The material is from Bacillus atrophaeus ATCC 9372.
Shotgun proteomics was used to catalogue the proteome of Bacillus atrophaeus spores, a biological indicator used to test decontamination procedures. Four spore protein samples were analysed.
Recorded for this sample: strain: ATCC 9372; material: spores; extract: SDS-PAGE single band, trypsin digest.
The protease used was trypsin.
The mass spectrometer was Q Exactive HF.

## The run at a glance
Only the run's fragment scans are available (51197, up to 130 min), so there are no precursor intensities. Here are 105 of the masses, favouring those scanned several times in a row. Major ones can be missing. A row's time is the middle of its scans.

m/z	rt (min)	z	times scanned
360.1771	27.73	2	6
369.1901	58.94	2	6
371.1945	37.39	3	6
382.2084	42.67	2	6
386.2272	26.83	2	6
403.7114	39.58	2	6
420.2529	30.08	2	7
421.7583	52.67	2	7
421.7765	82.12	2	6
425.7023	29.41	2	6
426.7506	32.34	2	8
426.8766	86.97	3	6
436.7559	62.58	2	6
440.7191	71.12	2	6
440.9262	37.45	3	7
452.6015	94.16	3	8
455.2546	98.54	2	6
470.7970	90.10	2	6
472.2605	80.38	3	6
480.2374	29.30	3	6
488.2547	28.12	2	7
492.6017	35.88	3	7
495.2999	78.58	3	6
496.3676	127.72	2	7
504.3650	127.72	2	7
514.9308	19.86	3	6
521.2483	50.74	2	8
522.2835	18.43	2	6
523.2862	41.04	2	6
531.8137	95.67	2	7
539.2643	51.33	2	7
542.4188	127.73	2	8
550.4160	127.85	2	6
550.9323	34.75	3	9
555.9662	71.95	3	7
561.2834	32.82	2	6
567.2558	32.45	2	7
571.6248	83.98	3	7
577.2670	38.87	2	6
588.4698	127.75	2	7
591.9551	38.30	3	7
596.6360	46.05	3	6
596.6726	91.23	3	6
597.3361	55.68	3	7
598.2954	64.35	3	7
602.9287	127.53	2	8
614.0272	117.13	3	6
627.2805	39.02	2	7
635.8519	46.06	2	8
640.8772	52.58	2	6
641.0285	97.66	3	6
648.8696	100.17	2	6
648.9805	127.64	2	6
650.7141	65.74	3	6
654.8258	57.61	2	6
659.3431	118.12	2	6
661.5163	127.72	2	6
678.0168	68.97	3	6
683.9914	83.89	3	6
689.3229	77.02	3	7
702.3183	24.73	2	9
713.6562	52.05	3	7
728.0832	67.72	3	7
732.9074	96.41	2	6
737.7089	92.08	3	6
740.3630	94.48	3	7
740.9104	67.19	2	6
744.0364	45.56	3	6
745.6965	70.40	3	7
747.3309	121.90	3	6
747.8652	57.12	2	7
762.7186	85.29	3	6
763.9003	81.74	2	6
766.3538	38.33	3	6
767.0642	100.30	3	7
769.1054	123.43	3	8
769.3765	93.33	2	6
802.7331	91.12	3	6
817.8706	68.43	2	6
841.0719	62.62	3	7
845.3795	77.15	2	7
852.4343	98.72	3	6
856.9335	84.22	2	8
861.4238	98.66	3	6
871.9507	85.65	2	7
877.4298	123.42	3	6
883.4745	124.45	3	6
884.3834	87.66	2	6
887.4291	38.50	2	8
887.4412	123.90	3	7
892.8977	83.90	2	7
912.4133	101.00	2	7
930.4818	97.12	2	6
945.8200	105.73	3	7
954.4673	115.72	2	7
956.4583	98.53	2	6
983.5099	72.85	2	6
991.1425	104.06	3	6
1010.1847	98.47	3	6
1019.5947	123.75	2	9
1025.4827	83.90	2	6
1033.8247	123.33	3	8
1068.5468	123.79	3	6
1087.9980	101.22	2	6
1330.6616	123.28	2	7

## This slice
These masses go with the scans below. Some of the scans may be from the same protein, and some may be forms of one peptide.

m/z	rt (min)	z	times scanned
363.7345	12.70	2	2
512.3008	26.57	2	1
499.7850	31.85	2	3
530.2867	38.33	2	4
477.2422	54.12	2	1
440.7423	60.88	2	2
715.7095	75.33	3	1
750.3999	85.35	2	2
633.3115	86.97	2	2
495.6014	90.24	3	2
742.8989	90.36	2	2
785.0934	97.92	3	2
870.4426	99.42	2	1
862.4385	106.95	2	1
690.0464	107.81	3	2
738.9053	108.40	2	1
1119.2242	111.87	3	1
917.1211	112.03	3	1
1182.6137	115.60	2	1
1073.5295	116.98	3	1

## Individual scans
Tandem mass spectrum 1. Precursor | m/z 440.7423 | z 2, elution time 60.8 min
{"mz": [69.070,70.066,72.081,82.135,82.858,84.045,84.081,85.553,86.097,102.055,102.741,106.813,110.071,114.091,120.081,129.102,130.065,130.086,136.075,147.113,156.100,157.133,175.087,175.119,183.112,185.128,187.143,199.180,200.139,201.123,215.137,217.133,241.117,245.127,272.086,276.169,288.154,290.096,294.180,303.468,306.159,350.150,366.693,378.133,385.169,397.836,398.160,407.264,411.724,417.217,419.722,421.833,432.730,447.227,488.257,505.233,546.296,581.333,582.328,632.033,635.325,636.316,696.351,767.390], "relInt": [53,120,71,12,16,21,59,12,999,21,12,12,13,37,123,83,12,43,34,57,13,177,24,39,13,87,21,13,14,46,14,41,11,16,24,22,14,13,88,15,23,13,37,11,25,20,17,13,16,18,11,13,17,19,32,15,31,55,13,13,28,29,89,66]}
Annotated peaks: [(147.11, "y1"), (294.18, "y2"), (407.26, "y3"), (581.33, "y5"), (696.35, "y6"), (767.39, "y7"), (185.13, "b2"), (129.10, "y1-H2O"), (130.09, "y1-NH3"), (276.17, "y2-H2O"), (157.13, "a2"), (183.11, "int(SL-H2O)"), (201.12, "int(SL)"), (272.09, "int(DSS-H2O)"), (288.15, "int(SSL)"), (290.10, "int(DSS)"), (84.08, "imm. K-NH3"), (86.10, "imm. L/I"), (120.08, "imm. F")]
Possible sequences:
- IADSSLFK (99%)
Protein: OxdC1 (BATR1942_09125, A0ABM5LXZ9)

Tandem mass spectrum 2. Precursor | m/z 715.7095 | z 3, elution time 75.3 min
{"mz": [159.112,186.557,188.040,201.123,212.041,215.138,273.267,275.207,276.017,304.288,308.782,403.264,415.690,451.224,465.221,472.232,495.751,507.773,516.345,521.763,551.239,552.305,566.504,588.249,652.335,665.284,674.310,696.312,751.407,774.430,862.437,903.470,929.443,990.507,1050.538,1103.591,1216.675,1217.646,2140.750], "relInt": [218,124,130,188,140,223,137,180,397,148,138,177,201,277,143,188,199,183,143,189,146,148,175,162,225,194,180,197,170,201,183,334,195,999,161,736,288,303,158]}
Annotated peaks: none
Possible sequences: unassigned

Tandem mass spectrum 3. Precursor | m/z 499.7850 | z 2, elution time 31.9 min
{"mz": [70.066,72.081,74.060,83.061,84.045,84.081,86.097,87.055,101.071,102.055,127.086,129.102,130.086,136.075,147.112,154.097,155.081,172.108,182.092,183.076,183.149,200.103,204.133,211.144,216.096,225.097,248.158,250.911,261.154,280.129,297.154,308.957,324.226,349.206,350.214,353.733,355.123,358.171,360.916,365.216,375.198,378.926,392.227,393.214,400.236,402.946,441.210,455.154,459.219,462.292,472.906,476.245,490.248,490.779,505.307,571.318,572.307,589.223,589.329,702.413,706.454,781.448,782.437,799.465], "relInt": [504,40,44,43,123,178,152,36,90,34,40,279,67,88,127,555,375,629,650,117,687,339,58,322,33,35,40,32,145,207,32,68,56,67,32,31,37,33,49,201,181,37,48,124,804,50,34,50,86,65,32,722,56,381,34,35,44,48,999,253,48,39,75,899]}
Annotated peaks: [(147.11, "y1"), (204.13, "y2"), (261.15, "y3"), (375.20, "y4"), (476.25, "y5"), (589.33, "y6"), (702.41, "y7"), (799.47, "y8"), (400.24, "y8++"), (200.10, "b2"), (297.15, "b3"), (129.10, "y1-H2O"), (130.09, "y1-NH3"), (358.17, "y4-NH3"), (459.22, "y5-NH3"), (571.32, "y6-H2O"), (572.31, "y6-NH3"), (781.45, "y8-H2O"), (782.44, "y8-NH3"), (182.09, "b2-H2O"), (183.08, "b2-NH3"), (280.13, "b3-NH3"), (392.23, "b4-H2O"), (393.21, "b4-NH3"), (505.31, "b5-H2O"), (101.07, "a1"), (172.11, "a2"), (490.78, "p-H2O++"), (183.15, "int(PI-CO)"), (211.14, "int(PI)"), (216.10, "int(TN)"), (324.23, "int(PII)"), (70.07, "imm. P"), (74.06, "imm. T"), (84.05, "imm. Q-NH3"), (84.08, "imm. K-NH3"), (86.10, "imm. L/I"), (87.06, "imm. N")]
Possible sequences:
- QAPIITNGGK (99%)
Protein: OxdC1 (BATR1942_09125, A0ABM5LXZ9)

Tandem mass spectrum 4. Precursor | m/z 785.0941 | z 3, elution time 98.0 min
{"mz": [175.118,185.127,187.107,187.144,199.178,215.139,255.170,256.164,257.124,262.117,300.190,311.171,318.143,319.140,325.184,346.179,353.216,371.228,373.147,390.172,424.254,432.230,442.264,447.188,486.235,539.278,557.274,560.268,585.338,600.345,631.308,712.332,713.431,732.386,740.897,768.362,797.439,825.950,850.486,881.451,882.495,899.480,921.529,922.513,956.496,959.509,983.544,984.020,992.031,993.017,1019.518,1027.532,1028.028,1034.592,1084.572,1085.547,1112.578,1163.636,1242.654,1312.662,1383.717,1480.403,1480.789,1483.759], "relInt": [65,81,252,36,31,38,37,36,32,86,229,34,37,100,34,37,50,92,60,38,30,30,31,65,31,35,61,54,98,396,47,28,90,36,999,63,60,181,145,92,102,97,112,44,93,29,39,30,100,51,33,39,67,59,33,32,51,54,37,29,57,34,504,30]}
Annotated peaks: [(175.12, "y1"), (600.35, "y5"), (713.43, "y6"), (850.49, "y7"), (921.53, "y8"), (1163.64, "y10"), (1383.72, "y12"), (1480.79, "y13"), (740.90, "y13++"), (797.44, "y14++"), (825.95, "y15++"), (899.48, "y16++"), (956.50, "y17++"), (992.03, "y18++"), (1027.53, "y19++"), (187.11, "b2"), (300.19, "b3"), (371.23, "b4"), (442.26, "b5"), (732.39, "y13-NH3++"), (353.22, "b4-H2O"), (424.25, "b5-H2O"), (539.28, "b6-NH3"), (185.13, "int(LA)"), (256.16, "int(LAA)"), (257.12, "int(AAN)"), (262.12, "int(NF)"), (318.14, "int(PGY)"), (319.14, "int(NFG)"), (325.18, "int(GIPG)"), (447.19, "int(PGYE)"), (560.27, "int(PGYEL)"), (631.31, "int(PGYELA)"), (1028.03, "y19++ isotope")]
Possible sequences:
- SVLAANFGIPGYELAHIPAKER (99%)
Protein: OxdC1 (BATR1942_09125, A0ABM5LXZ9)

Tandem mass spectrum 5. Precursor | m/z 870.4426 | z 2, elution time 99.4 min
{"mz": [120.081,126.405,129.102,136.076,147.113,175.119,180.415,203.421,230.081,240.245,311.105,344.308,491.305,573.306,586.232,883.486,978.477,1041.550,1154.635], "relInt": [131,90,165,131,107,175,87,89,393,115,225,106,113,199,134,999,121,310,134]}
Annotated peaks: [(147.11, "y1"), (883.49, "y8"), (1041.55, "y10"), (1154.64, "y11"), (311.11, "b2"), (586.23, "b4"), (129.10, "y1-H2O"), (120.08, "imm. F"), (136.08, "imm. Y")]
Possible sequences:
- YM[Oxidation]FQLGTPPSINEVK (90%)
Protein: OxdC1 (BATR1942_09125, A0ABM5LXZ9)

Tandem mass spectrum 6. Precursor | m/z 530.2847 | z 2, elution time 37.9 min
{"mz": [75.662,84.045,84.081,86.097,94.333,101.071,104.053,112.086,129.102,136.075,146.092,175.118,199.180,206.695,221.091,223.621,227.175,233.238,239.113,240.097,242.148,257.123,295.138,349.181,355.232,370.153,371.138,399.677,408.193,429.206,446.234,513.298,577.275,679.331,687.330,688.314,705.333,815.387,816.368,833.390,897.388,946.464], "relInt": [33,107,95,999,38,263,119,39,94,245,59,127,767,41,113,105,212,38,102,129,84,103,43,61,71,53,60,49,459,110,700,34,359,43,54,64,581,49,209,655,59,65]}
Annotated peaks: [(175.12, "y1"), (349.18, "y3"), (446.23, "y4"), (223.62, "y4++"), (577.28, "y5"), (705.33, "y6"), (833.39, "y7"), (227.18, "b2"), (355.23, "b3"), (429.21, "y4-NH3"), (815.39, "y7-H2O"), (816.37, "y7-NH3"), (408.19, "y7-H2O++"), (199.18, "a2"), (242.15, "int(IQ)"), (257.12, "int(QQ)"), (84.05, "imm. Q-NH3"), (86.10, "imm. L/I"), (101.07, "imm. Q"), (104.05, "imm. M"), (112.09, "imm. R-NH3")]
Possible sequences:
- IIQQMPSSR (99%)
Protein: OxdC1 (BATR1942_09125, A0ABM5LXZ9)

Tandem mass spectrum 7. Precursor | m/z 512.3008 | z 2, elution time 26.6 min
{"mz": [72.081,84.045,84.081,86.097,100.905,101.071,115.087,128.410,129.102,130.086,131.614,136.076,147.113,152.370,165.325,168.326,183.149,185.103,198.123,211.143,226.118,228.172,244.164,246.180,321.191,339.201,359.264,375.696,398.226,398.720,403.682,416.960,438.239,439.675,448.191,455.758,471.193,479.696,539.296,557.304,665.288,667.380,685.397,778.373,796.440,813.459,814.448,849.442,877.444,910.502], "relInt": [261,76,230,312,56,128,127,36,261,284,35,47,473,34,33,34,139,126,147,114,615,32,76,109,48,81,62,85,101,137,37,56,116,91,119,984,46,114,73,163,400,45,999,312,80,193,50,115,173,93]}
Annotated peaks: [(147.11, "y1"), (685.40, "y6"), (813.46, "y7"), (910.50, "y8"), (455.76, "y8++"), (211.14, "b2"), (339.20, "b3"), (129.10, "y1-H2O"), (130.09, "y1-NH3"), (667.38, "y6-H2O"), (398.23, "y7-H2O++"), (398.72, "y7-NH3++"), (321.19, "b3-H2O"), (183.15, "a2"), (198.12, "int(PQ-CO)"), (226.12, "int(PQ)"), (84.05, "imm. Q-NH3"), (84.08, "imm. K-NH3"), (86.10, "imm. L/I"), (101.07, "imm. Q")]
Possible sequences:
- IPQPIRGDK (99%)
Protein: OxdC1 (BATR1942_09125, A0ABM5LXZ9)

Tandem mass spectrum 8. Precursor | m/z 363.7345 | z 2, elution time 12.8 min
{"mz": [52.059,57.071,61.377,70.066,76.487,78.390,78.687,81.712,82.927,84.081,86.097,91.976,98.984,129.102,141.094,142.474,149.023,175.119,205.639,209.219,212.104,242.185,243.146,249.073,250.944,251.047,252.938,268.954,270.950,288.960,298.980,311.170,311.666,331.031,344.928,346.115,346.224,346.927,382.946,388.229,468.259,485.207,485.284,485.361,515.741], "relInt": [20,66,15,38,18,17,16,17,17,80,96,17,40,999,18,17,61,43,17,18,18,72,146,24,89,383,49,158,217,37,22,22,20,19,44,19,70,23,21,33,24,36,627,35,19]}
Annotated peaks: [(175.12, "y1"), (388.23, "y4"), (485.28, "y5"), (243.15, "y5++"), (242.19, "b2"), (468.26, "y5-NH3"), (212.10, "int(PGG)"), (311.17, "int(PGGV)"), (70.07, "imm. P"), (84.08, "imm. K-NH3"), (86.10, "imm. L/I")]
Possible sequences:
- LKPGGVR (90%)
Protein: OxdC1 (BATR1942_09125, A0ABM5LXZ9)

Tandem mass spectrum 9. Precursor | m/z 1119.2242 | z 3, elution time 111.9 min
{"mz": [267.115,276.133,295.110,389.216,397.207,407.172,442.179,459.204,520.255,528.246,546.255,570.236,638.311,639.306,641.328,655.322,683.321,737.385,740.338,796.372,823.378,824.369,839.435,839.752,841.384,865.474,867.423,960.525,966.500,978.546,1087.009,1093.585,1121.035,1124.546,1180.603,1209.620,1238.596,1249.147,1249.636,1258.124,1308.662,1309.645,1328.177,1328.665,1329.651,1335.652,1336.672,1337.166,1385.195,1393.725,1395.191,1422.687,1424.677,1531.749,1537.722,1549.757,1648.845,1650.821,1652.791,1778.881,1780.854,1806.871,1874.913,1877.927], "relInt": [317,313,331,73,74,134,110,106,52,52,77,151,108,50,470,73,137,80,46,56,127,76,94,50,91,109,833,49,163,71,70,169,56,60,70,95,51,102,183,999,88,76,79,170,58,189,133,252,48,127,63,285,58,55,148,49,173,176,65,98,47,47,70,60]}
Annotated peaks: [(397.21, "y3"), (641.33, "y5"), (867.42, "y7"), (966.50, "y8"), (1124.55, "y10"), (1238.60, "y11"), (1335.65, "y12"), (1422.69, "y13"), (1537.72, "y14"), (1650.82, "y15"), (1778.88, "y16"), (1877.93, "y17"), (1209.62, "y22++"), (1258.12, "y23++"), (1308.66, "y24++"), (1337.17, "y25++"), (1393.73, "y26++"), (295.11, "b2"), (442.18, "b3"), (570.24, "b4"), (683.32, "b5"), (740.34, "b6"), (841.38, "b7"), (1249.15, "y23-H2O++"), (1249.64, "y23-NH3++"), (1328.18, "y25-H2O++"), (1328.67, "y25-NH3++"), (1385.20, "y26-NH3++"), (823.38, "b7-H2O"), (824.37, "b7-NH3"), (267.12, "a2"), (655.32, "a5"), (276.13, "int(FQ)"), (389.22, "int(FQL)"), (407.17, "int(MFQ)"), (520.26, "int(MFQL)"), (638.31, "int(PPSINE)")]
Possible sequences:
- YMFQLGTPPSINEVKIDSPNGTVPEPFSYK (99%)
Protein: OxdC1 (BATR1942_09125, A0ABM5LXZ9)

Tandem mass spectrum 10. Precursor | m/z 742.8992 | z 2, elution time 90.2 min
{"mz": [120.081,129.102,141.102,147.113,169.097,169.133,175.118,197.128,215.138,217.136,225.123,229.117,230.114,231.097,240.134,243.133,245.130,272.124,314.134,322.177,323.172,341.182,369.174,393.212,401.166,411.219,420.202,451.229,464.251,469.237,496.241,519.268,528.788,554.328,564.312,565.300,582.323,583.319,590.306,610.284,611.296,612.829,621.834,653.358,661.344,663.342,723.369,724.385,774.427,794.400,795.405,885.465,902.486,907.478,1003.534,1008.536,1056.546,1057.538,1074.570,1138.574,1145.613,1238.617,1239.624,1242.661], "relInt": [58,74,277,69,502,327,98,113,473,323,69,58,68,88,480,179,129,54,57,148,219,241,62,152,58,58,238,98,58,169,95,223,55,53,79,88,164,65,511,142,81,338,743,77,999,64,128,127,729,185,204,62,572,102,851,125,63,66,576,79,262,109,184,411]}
Annotated peaks: [(175.12, "y1"), (420.20, "y3"), (519.27, "y4"), (590.31, "y5"), (661.34, "y6"), (774.43, "y7"), (902.49, "y8"), (1003.53, "y9"), (1074.57, "y10"), (1145.61, "y11"), (1242.66, "y12"), (621.83, "y12++"), (243.13, "b2"), (411.22, "b4"), (885.47, "y8-NH3"), (1057.54, "y10-NH3"), (528.79, "y10-H2O++"), (612.83, "y12-H2O++"), (225.12, "b2-H2O"), (322.18, "b3-H2O"), (393.21, "b4-H2O"), (464.25, "b5-H2O"), (565.30, "b6-H2O"), (215.14, "a2"), (141.10, "int(PA-CO)"), (169.10, "int(PA)"), (230.11, "int(TQ)"), (240.13, "int(PAA)"), (341.18, "int(PAAT)"), (469.24, "int(PAATQ)"), (582.32, "int(PAATQL)")]
Possible sequences:
- ELPAATQLAAVNMR (99%)
Protein: OxdC1 (BATR1942_09125, A0ABM5LXZ9)
Further peaks fit a co-eluting peptide: LMTETLALNYADK, 2+, precursor 741.88. Ions: y1 147.11, b2 245.13, y4 496.24, y5 610.28, y6 723.37, y7 794.40, y9 1008.54, y11 1238.62

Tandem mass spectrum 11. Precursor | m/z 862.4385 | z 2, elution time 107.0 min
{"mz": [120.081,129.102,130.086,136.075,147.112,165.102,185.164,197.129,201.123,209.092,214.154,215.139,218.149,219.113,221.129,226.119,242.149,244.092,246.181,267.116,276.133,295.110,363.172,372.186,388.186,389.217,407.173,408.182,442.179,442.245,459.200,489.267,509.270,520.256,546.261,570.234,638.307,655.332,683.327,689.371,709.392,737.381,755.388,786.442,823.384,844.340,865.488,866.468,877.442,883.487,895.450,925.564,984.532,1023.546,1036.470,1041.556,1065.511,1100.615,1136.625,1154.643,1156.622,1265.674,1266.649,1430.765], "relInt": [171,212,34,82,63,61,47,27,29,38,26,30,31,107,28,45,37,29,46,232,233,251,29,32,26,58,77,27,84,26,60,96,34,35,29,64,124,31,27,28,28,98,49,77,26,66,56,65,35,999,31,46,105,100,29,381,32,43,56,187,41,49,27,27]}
Relative to scan 5, this peptide measures about 16.01 Da lighter. Recurring here: scan 5's y1, y8, y10 and y11. Moved by the same mass: scan 5's b4 to 570.23.
Annotated peaks: [(147.11, "y1"), (246.18, "y2"), (489.27, "y4"), (689.37, "y6"), (786.44, "y7"), (883.49, "y8"), (442.25, "y8++"), (984.53, "y9"), (1041.56, "y10"), (1154.64, "y11"), (295.11, "b2"), (442.18, "b3"), (570.23, "b4"), (683.33, "b5"), (129.10, "y1-H2O"), (130.09, "y1-NH3"), (865.49, "y8-H2O"), (866.47, "y8-NH3"), (1023.55, "y10-H2O"), (1136.63, "y11-H2O"), (1265.67, "y12-NH3"), (823.38, "b7-H2O"), (267.12, "a2"), (201.12, "int(SI)"), (214.15, "int(QL-CO)"), (242.15, "int(QL)"), (244.09, "int(NE)"), (276.13, "int(FQ)"), (389.22, "int(FQL)"), (407.17, "int(MFQ)"), (509.27, "int(PPSIN)"), (520.26, "int(MFQL)"), (120.08, "imm. F"), (136.08, "imm. Y")]
Possible sequences:
- YMFQLGTPPSINEVK (99%)
Protein: OxdC1 (BATR1942_09125, A0ABM5LXZ9)

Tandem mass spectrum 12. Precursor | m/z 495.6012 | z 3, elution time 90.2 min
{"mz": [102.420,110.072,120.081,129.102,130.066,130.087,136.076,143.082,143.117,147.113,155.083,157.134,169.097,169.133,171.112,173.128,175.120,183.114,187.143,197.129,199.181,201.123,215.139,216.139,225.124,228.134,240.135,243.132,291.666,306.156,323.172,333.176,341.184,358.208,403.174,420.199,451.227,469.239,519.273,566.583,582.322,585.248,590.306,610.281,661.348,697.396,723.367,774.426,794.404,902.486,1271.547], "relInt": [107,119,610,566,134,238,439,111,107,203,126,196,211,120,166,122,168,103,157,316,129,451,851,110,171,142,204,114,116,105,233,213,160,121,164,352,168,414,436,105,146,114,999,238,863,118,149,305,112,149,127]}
Same neutral mass as scan 10, in a different charge state and at about the same time. Shared peaks include scan 10's b2, y1, y3, y4, y5, y6, y7 and y8.
Annotated peaks: [(175.12, "y1"), (306.16, "y2"), (420.20, "y3"), (519.27, "y4"), (590.31, "y5"), (661.35, "y6"), (774.43, "y7"), (902.49, "y8"), (243.13, "b2"), (403.17, "y3-NH3"), (225.12, "b2-H2O"), (215.14, "a2"), (240.14, "int(PAA)"), (341.18, "int(PAAT)"), (469.24, "int(PAATQ)"), (582.32, "int(PAATQL)")]
Possible sequences:
- ELPAATQLAAVNMR (99%)
Protein: OxdC1 (BATR1942_09125, A0ABM5LXZ9)

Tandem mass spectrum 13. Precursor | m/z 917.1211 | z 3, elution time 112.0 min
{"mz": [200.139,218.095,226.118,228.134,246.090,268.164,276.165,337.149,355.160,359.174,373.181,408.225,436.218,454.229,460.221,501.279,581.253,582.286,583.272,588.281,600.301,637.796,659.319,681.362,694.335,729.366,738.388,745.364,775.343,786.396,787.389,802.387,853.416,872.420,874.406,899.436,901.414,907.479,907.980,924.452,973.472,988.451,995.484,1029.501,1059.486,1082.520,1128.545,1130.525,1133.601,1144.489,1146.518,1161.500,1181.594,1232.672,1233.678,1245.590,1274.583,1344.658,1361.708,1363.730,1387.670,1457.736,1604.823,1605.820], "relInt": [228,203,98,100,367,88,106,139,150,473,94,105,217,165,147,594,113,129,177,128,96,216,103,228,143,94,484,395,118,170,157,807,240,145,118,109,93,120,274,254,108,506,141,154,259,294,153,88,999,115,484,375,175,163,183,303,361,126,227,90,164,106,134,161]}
Annotated peaks: [(872.42, "y7"), (973.47, "y8"), (359.17, "b3"), (1146.52, "b10-NH3"), (1274.58, "b11-NH3"), (637.80, "b11-NH3++")]
Possible sequences:
- SDRFEDVSLNQWLALTPHGFMQR isolated at M+2 (40%)
Protein: OxdC1 (BATR1942_09125, A0ABM5LXZ9), if the peptide is right

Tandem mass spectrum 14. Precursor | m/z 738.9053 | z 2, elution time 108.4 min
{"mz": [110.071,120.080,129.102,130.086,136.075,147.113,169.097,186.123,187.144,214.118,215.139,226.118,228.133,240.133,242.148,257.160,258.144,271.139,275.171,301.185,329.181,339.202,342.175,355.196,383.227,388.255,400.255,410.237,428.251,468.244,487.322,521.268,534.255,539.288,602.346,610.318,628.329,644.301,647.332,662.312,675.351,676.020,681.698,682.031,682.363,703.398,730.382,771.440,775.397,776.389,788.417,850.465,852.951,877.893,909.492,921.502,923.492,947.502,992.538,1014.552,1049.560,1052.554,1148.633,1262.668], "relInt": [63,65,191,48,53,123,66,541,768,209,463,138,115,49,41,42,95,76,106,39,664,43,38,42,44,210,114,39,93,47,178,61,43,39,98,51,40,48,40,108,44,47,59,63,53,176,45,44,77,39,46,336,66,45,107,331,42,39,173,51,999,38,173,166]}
Annotated peaks: [(147.11, "y1"), (275.17, "y2"), (388.26, "y3"), (487.32, "y4"), (602.35, "y5"), (703.40, "y6"), (850.47, "y7"), (921.50, "y8"), (992.54, "y9"), (1049.56, "y10"), (1148.63, "y11"), (1262.67, "y12"), (215.14, "b2"), (329.18, "b3"), (428.25, "b4"), (129.10, "y1-H2O"), (130.09, "y1-NH3"), (257.16, "y2-H2O"), (258.14, "y2-NH3"), (410.24, "b4-H2O"), (468.24, "b5-NH3"), (610.32, "b7-NH3"), (187.14, "a2"), (301.19, "a3"), (400.26, "a4"), (186.12, "int(NV-CO)"), (214.12, "int(NV)"), (228.13, "int(LN)"), (242.15, "int(LQ)"), (271.14, "int(NVG)"), (342.18, "int(NVGA)"), (120.08, "imm. F")]
Possible sequences:
- TLNVGAAFTDVLQK (99%)
Protein: OxdC1 (BATR1942_09125, A0ABM5LXZ9)

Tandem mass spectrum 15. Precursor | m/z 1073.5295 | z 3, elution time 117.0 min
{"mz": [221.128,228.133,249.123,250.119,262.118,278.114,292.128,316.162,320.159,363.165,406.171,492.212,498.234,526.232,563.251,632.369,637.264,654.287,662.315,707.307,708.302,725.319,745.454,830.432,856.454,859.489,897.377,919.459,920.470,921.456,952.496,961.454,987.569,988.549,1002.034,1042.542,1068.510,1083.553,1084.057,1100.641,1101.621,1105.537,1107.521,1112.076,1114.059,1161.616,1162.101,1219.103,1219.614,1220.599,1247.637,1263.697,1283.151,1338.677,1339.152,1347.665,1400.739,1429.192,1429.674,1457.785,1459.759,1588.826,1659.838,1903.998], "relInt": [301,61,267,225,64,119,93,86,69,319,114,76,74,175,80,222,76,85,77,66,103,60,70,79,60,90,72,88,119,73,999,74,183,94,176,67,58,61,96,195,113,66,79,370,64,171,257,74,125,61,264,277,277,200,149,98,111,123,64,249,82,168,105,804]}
Annotated peaks: [(632.37, "y6"), (745.45, "y7"), (859.49, "y8"), (987.57, "y9"), (1100.64, "y10"), (1263.70, "y11"), (1400.74, "y12"), (1457.79, "y13"), (1588.83, "y14"), (1659.84, "y15"), (830.43, "y15++"), (1904.00, "y17"), (952.50, "y17++"), (1002.03, "y18++"), (1083.55, "y19++"), (1112.08, "y20++"), (1161.62, "y21++"), (1219.10, "y22++"), (1247.64, "y23++"), (1283.15, "y24++"), (249.12, "b2"), (363.17, "b3"), (526.23, "b4"), (654.29, "b5"), (725.32, "b6"), (897.38, "b8"), (1338.68, "y25-NH3++"), (637.26, "b5-NH3"), (707.31, "b6-H2O"), (708.30, "b6-NH3"), (1107.52, "b20-H2O++"), (221.13, "a2"), (498.23, "a4"), (228.13, "int(NI)"), (250.12, "int(NY-CO)"), (262.12, "int(FN)"), (278.11, "int(NY)"), (292.13, "int(YQ)"), (320.16, "int(VGY)"), (406.17, "int(NYQ)"), (1084.06, "y19++ isotope"), (1219.61, "y22++ isotope")]
Possible sequences:
- TFNYQAGDVGYVPFAMGHYIQNIGSTVLR (99%)
Protein: OxdC1 (BATR1942_09125, A0ABM5LXZ9)

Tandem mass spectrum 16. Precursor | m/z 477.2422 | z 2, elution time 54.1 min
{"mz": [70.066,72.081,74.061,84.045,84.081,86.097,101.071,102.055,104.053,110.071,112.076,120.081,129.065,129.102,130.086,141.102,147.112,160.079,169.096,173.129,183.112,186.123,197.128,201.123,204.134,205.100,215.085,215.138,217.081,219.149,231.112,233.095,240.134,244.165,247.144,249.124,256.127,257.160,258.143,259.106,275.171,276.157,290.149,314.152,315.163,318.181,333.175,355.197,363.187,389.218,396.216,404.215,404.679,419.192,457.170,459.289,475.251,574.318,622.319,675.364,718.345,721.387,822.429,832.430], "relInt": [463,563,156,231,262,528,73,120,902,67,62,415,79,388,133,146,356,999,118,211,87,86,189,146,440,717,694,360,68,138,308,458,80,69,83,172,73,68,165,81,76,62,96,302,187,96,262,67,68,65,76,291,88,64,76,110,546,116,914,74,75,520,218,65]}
Annotated peaks: [(147.11, "y1"), (204.13, "y2"), (333.18, "y3"), (404.22, "y4"), (475.25, "y5"), (622.32, "y6"), (721.39, "y7"), (822.43, "y8"), (233.10, "b2"), (129.10, "y1-H2O"), (130.09, "y1-NH3"), (186.12, "y2-H2O"), (315.16, "y3-H2O"), (215.09, "b2-H2O"), (314.15, "b3-H2O"), (205.10, "a2"), (173.13, "int(TV-CO)"), (183.11, "int(TV-H2O)"), (201.12, "int(TV)"), (219.15, "int(VF-CO)"), (247.14, "int(VF)"), (290.15, "int(FAA)"), (318.18, "int(VFA)"), (389.22, "int(VFAA)"), (419.19, "int(FAAE)"), (72.08, "imm. V"), (74.06, "imm. T"), (84.05, "imm. E-H2O"), (84.08, "imm. K-NH3"), (102.06, "imm. E"), (104.05, "imm. M"), (120.08, "imm. F")]
Possible sequences:
- MTVFAAEGK (99%)
Protein: OxdC1 (BATR1942_09125, A0ABM5LXZ9)

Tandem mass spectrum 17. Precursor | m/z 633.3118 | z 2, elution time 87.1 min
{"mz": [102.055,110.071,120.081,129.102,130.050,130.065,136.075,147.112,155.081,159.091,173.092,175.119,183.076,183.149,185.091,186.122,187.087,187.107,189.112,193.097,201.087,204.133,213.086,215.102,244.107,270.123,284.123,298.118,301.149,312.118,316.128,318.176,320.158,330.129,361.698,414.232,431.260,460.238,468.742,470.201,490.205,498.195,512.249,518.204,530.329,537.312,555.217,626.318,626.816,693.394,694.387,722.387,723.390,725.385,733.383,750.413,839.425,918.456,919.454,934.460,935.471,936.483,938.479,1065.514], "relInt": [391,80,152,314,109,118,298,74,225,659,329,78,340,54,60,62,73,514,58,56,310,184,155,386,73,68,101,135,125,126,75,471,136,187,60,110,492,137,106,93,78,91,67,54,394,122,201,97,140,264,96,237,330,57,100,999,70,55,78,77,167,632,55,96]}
Annotated peaks: [(147.11, "y1"), (204.13, "y2"), (318.18, "y3"), (431.26, "y4"), (530.33, "y5"), (693.39, "y6"), (750.41, "y7"), (936.48, "y8"), (201.09, "b2"), (330.13, "b3"), (129.10, "y1-H2O"), (186.12, "y2-H2O"), (187.11, "y2-NH3"), (301.15, "y3-NH3"), (414.23, "y4-NH3"), (733.38, "y7-NH3"), (919.45, "y8-NH3"), (460.24, "y8-NH3++"), (183.08, "b2-H2O"), (312.12, "b3-H2O"), (498.20, "b4-H2O"), (555.22, "b5-H2O"), (102.06, "a1"), (173.09, "a2"), (244.11, "int(WG)"), (298.12, "int(EW-H2O)"), (316.13, "int(EW)"), (320.16, "int(GYV)"), (136.08, "imm. Y"), (159.09, "imm. W")]
Possible sequences:
- EAEWGYVLNGK (99%)
Protein: OxdC1 (BATR1942_09125, A0ABM5LXZ9)

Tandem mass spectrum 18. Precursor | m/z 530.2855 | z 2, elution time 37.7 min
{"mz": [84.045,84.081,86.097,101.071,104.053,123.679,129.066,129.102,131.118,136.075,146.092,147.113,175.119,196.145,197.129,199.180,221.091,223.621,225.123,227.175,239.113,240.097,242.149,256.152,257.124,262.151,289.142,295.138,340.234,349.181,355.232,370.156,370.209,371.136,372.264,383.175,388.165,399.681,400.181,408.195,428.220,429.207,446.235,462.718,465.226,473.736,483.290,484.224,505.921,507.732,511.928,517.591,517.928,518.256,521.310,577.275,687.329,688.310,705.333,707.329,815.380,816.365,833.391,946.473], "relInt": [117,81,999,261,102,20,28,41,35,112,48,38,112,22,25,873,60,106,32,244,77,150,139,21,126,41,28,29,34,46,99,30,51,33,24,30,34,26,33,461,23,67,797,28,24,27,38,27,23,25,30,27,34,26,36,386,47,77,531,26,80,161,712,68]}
The same precursor as scan 6 and at about the same time. Recurring here: scan 6's b3, y1, y3, y4, y4++, y5, y6 and y7.
Annotated peaks: [(175.12, "y1"), (262.15, "y2"), (349.18, "y3"), (446.24, "y4"), (223.62, "y4++"), (577.28, "y5"), (289.14, "y5++"), (705.33, "y6"), (833.39, "y7"), (946.47, "y8"), (473.74, "y8++"), (227.18, "b2"), (355.23, "b3"), (483.29, "b4"), (428.22, "y4-H2O"), (429.21, "y4-NH3"), (687.33, "y6-H2O"), (688.31, "y6-NH3"), (815.38, "y7-H2O"), (816.37, "y7-NH3"), (408.20, "y7-H2O++"), (465.23, "y8-NH3++"), (199.18, "a2"), (242.15, "int(IQ)"), (257.12, "int(QQ)"), (370.21, "int(IQQ)"), (388.17, "int(QQM)"), (84.05, "imm. Q-NH3"), (86.10, "imm. L/I"), (101.07, "imm. Q"), (104.05, "imm. M")]
Possible sequences:
- IIQQMPSSR (99%)
Protein: OxdC1 (BATR1942_09125, A0ABM5LXZ9)

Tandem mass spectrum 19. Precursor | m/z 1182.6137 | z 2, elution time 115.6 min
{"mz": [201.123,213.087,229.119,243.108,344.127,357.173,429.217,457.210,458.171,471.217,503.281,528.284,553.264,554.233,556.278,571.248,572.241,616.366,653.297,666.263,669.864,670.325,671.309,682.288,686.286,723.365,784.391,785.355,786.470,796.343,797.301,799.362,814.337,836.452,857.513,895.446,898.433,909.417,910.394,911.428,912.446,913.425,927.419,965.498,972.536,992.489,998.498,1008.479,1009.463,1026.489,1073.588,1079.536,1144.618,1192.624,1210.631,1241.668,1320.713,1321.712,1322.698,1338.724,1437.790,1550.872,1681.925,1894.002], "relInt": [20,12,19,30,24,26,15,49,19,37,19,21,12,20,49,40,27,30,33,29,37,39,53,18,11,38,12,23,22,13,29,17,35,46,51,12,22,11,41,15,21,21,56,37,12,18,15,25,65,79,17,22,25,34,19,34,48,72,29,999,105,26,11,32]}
Annotated peaks: [(503.28, "y4"), (616.37, "y5"), (786.47, "y7"), (857.51, "y8"), (972.54, "y9"), (1073.59, "y10"), (1144.62, "y11"), (1241.67, "y12"), (1338.72, "y13"), (669.86, "y13++"), (1437.79, "y14"), (1550.87, "y15"), (1681.93, "y16"), (1894.00, "y18"), (229.12, "b2"), (357.17, "b3"), (471.22, "b4"), (814.34, "b7"), (927.42, "b8"), (1026.49, "b9"), (1320.71, "y13-H2O"), (1321.71, "y13-NH3"), (666.26, "b6-NH3"), (909.42, "b8-H2O"), (910.39, "b8-NH3"), (1008.48, "b9-H2O"), (1009.46, "b9-NH3"), (201.12, "a2"), (998.50, "a9"), (213.09, "int(PD)"), (243.11, "int(QN)"), (344.13, "int(PDM)"), (457.21, "int(PDML)"), (458.17, "int(NPDM)"), (553.26, "int(PPATDA)"), (556.28, "int(PDMLV)")]
Possible sequences:
- DLQNPDMLVPPATDAGIIENLK (99%)
Protein: OxdC1 (BATR1942_09125, A0ABM5LXZ9)

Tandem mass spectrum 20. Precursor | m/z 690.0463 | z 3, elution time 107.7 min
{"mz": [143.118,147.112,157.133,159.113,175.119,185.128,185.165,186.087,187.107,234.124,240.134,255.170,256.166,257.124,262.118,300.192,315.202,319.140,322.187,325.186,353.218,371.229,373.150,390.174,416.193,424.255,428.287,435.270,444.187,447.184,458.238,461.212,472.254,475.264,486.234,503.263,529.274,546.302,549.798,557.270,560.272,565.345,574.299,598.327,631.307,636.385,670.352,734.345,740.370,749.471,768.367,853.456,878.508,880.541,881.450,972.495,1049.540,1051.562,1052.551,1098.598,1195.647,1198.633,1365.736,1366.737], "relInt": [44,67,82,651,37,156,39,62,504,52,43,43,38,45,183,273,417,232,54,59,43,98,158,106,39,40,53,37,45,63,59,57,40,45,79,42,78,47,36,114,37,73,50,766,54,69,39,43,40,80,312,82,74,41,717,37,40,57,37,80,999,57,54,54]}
Relative to scan 4, this peptide measures about 285.14 Da lighter. Shared peaks include that scan's b2, b3 and b4. Shifted by that mass: scan 4's y5 to 315.20 (y3 here), y6 to 428.29 (y4 here), y7 to 565.35 (y5 here), y8 to 636.39 (y6 here), y10 to 878.51 (y8 here).
Annotated peaks: [(147.11, "y1"), (315.20, "y3"), (428.29, "y4"), (565.35, "y5"), (636.39, "y6"), (749.47, "y7"), (878.51, "y8"), (1098.60, "y10"), (549.80, "y10++"), (1195.65, "y11"), (598.33, "y11++"), (1365.74, "y13"), (187.11, "b2"), (300.19, "b3"), (371.23, "b4"), (353.22, "b4-H2O"), (424.26, "b5-H2O"), (159.11, "a2"), (157.13, "int(LA-CO)"), (185.13, "int(LA)"), (186.09, "int(AN)"), (234.12, "int(NF-CO)"), (256.17, "int(LAA)"), (257.12, "int(AAN)"), (262.12, "int(NF)"), (319.14, "int(NFG)"), (322.19, "int(LAH)"), (325.19, "int(GIPG)"), (390.17, "int(ANFG)"), (435.27, "int(LAHI)"), (447.18, "int(PGYE)"), (560.27, "int(PGYEL)"), (631.31, "int(PGYELA)"), (1366.74, "y13 isotope")]
Possible sequences:
- SVLAANFGIPGYELAHIPAK (99%)
Protein: OxdC1 (BATR1942_09125, A0ABM5LXZ9)

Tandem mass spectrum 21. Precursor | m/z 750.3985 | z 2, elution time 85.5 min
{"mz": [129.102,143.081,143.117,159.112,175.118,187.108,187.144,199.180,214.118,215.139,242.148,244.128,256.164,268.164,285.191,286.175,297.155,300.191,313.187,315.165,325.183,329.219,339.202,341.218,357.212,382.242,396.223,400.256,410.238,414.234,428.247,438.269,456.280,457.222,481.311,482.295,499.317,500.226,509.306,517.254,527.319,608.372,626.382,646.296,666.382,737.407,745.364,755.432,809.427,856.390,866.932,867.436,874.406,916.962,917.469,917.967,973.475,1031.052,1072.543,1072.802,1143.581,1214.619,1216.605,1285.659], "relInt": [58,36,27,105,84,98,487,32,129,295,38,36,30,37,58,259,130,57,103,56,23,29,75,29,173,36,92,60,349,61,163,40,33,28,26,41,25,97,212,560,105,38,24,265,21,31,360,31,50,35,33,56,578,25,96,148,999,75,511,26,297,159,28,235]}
Annotated peaks: [(175.12, "y1"), (517.25, "y5"), (646.30, "y6"), (745.36, "y7"), (874.41, "y8"), (973.48, "y9"), (1072.54, "y10"), (1143.58, "y11"), (1214.62, "y12"), (1285.66, "y13"), (215.14, "b2"), (286.18, "b3"), (357.21, "b4"), (428.25, "b5"), (527.32, "b6"), (626.38, "b7"), (755.43, "b8"), (500.23, "y5-NH3"), (856.39, "y8-H2O"), (268.16, "b3-H2O"), (339.20, "b4-H2O"), (410.24, "b5-H2O"), (509.31, "b6-H2O"), (608.37, "b7-H2O"), (187.14, "a2"), (329.22, "a4"), (400.26, "a5"), (143.08, "int(AA)"), (214.12, "int(AAA)"), (242.15, "int(AAV)"), (256.16, "int(IAA)"), (313.19, "int(AAAV)"), (341.22, "int(AAVV)")]
Possible sequences:
- TIAAAVVEVEPGGMR (99%)
Protein: OxdC1 (BATR1942_09125, A0ABM5LXZ9)

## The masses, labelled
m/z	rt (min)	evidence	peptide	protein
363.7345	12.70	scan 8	LKPGGVR	OxdC1 (A0ABM5LXZ9)
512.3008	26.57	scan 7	IPQPIRGDK	OxdC1 (A0ABM5LXZ9)
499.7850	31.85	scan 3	QAPIITNGGK	OxdC1 (A0ABM5LXZ9)
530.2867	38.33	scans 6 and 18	IIQQMPSSR	OxdC1 (A0ABM5LXZ9)
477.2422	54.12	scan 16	MTVFAAEGK	OxdC1 (A0ABM5LXZ9)
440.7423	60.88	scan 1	IADSSLFK	OxdC1 (A0ABM5LXZ9)
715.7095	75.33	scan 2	no label	-
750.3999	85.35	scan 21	TIAAAVVEVEPGGMR	OxdC1 (A0ABM5LXZ9)
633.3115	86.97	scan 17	EAEWGYVLNGK	OxdC1 (A0ABM5LXZ9)
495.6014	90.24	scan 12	ELPAATQLAAVNMR	OxdC1 (A0ABM5LXZ9)
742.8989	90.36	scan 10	ELPAATQLAAVNMR	OxdC1 (A0ABM5LXZ9)
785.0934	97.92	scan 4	SVLAANFGIPGYELAHIPAKER	OxdC1 (A0ABM5LXZ9)
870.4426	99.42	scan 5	YM[Oxidation]FQLGTPPSINEVK	OxdC1 (A0ABM5LXZ9)
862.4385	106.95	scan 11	YMFQLGTPPSINEVK	OxdC1 (A0ABM5LXZ9)
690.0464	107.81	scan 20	SVLAANFGIPGYELAHIPAK	OxdC1 (A0ABM5LXZ9)
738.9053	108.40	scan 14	TLNVGAAFTDVLQK	OxdC1 (A0ABM5LXZ9)
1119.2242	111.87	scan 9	YMFQLGTPPSINEVKIDSPNGTVPEPFSYK	OxdC1 (A0ABM5LXZ9)
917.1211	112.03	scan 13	SDRFEDVSLNQWLALTPHGFMQR isolated at M+2 (only a guess)	OxdC1 (A0ABM5LXZ9), if the peptide is right
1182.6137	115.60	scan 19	DLQNPDMLVPPATDAGIIENLK	OxdC1 (A0ABM5LXZ9)
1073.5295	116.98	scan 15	TFNYQAGDVGYVPFAMGHYIQNIGSTVLR	OxdC1 (A0ABM5LXZ9)

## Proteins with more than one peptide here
- Scans 1, 3, 4, 5, 6, 7, 8, 9, 10, 11, 12, 14, 15, 16, 17, 18, 19, 20 and 21: 16 peptides of OxdC1 (BATR1942_09125, A0ABM5LXZ9). These scans cover residues 4-21, 34-55, 78-98, 105-115, 184-235, 239-248, 251-258, 262-276, 297-305, 308-336 and 366-379 of its 390 residues. Scan 13 may belong here too.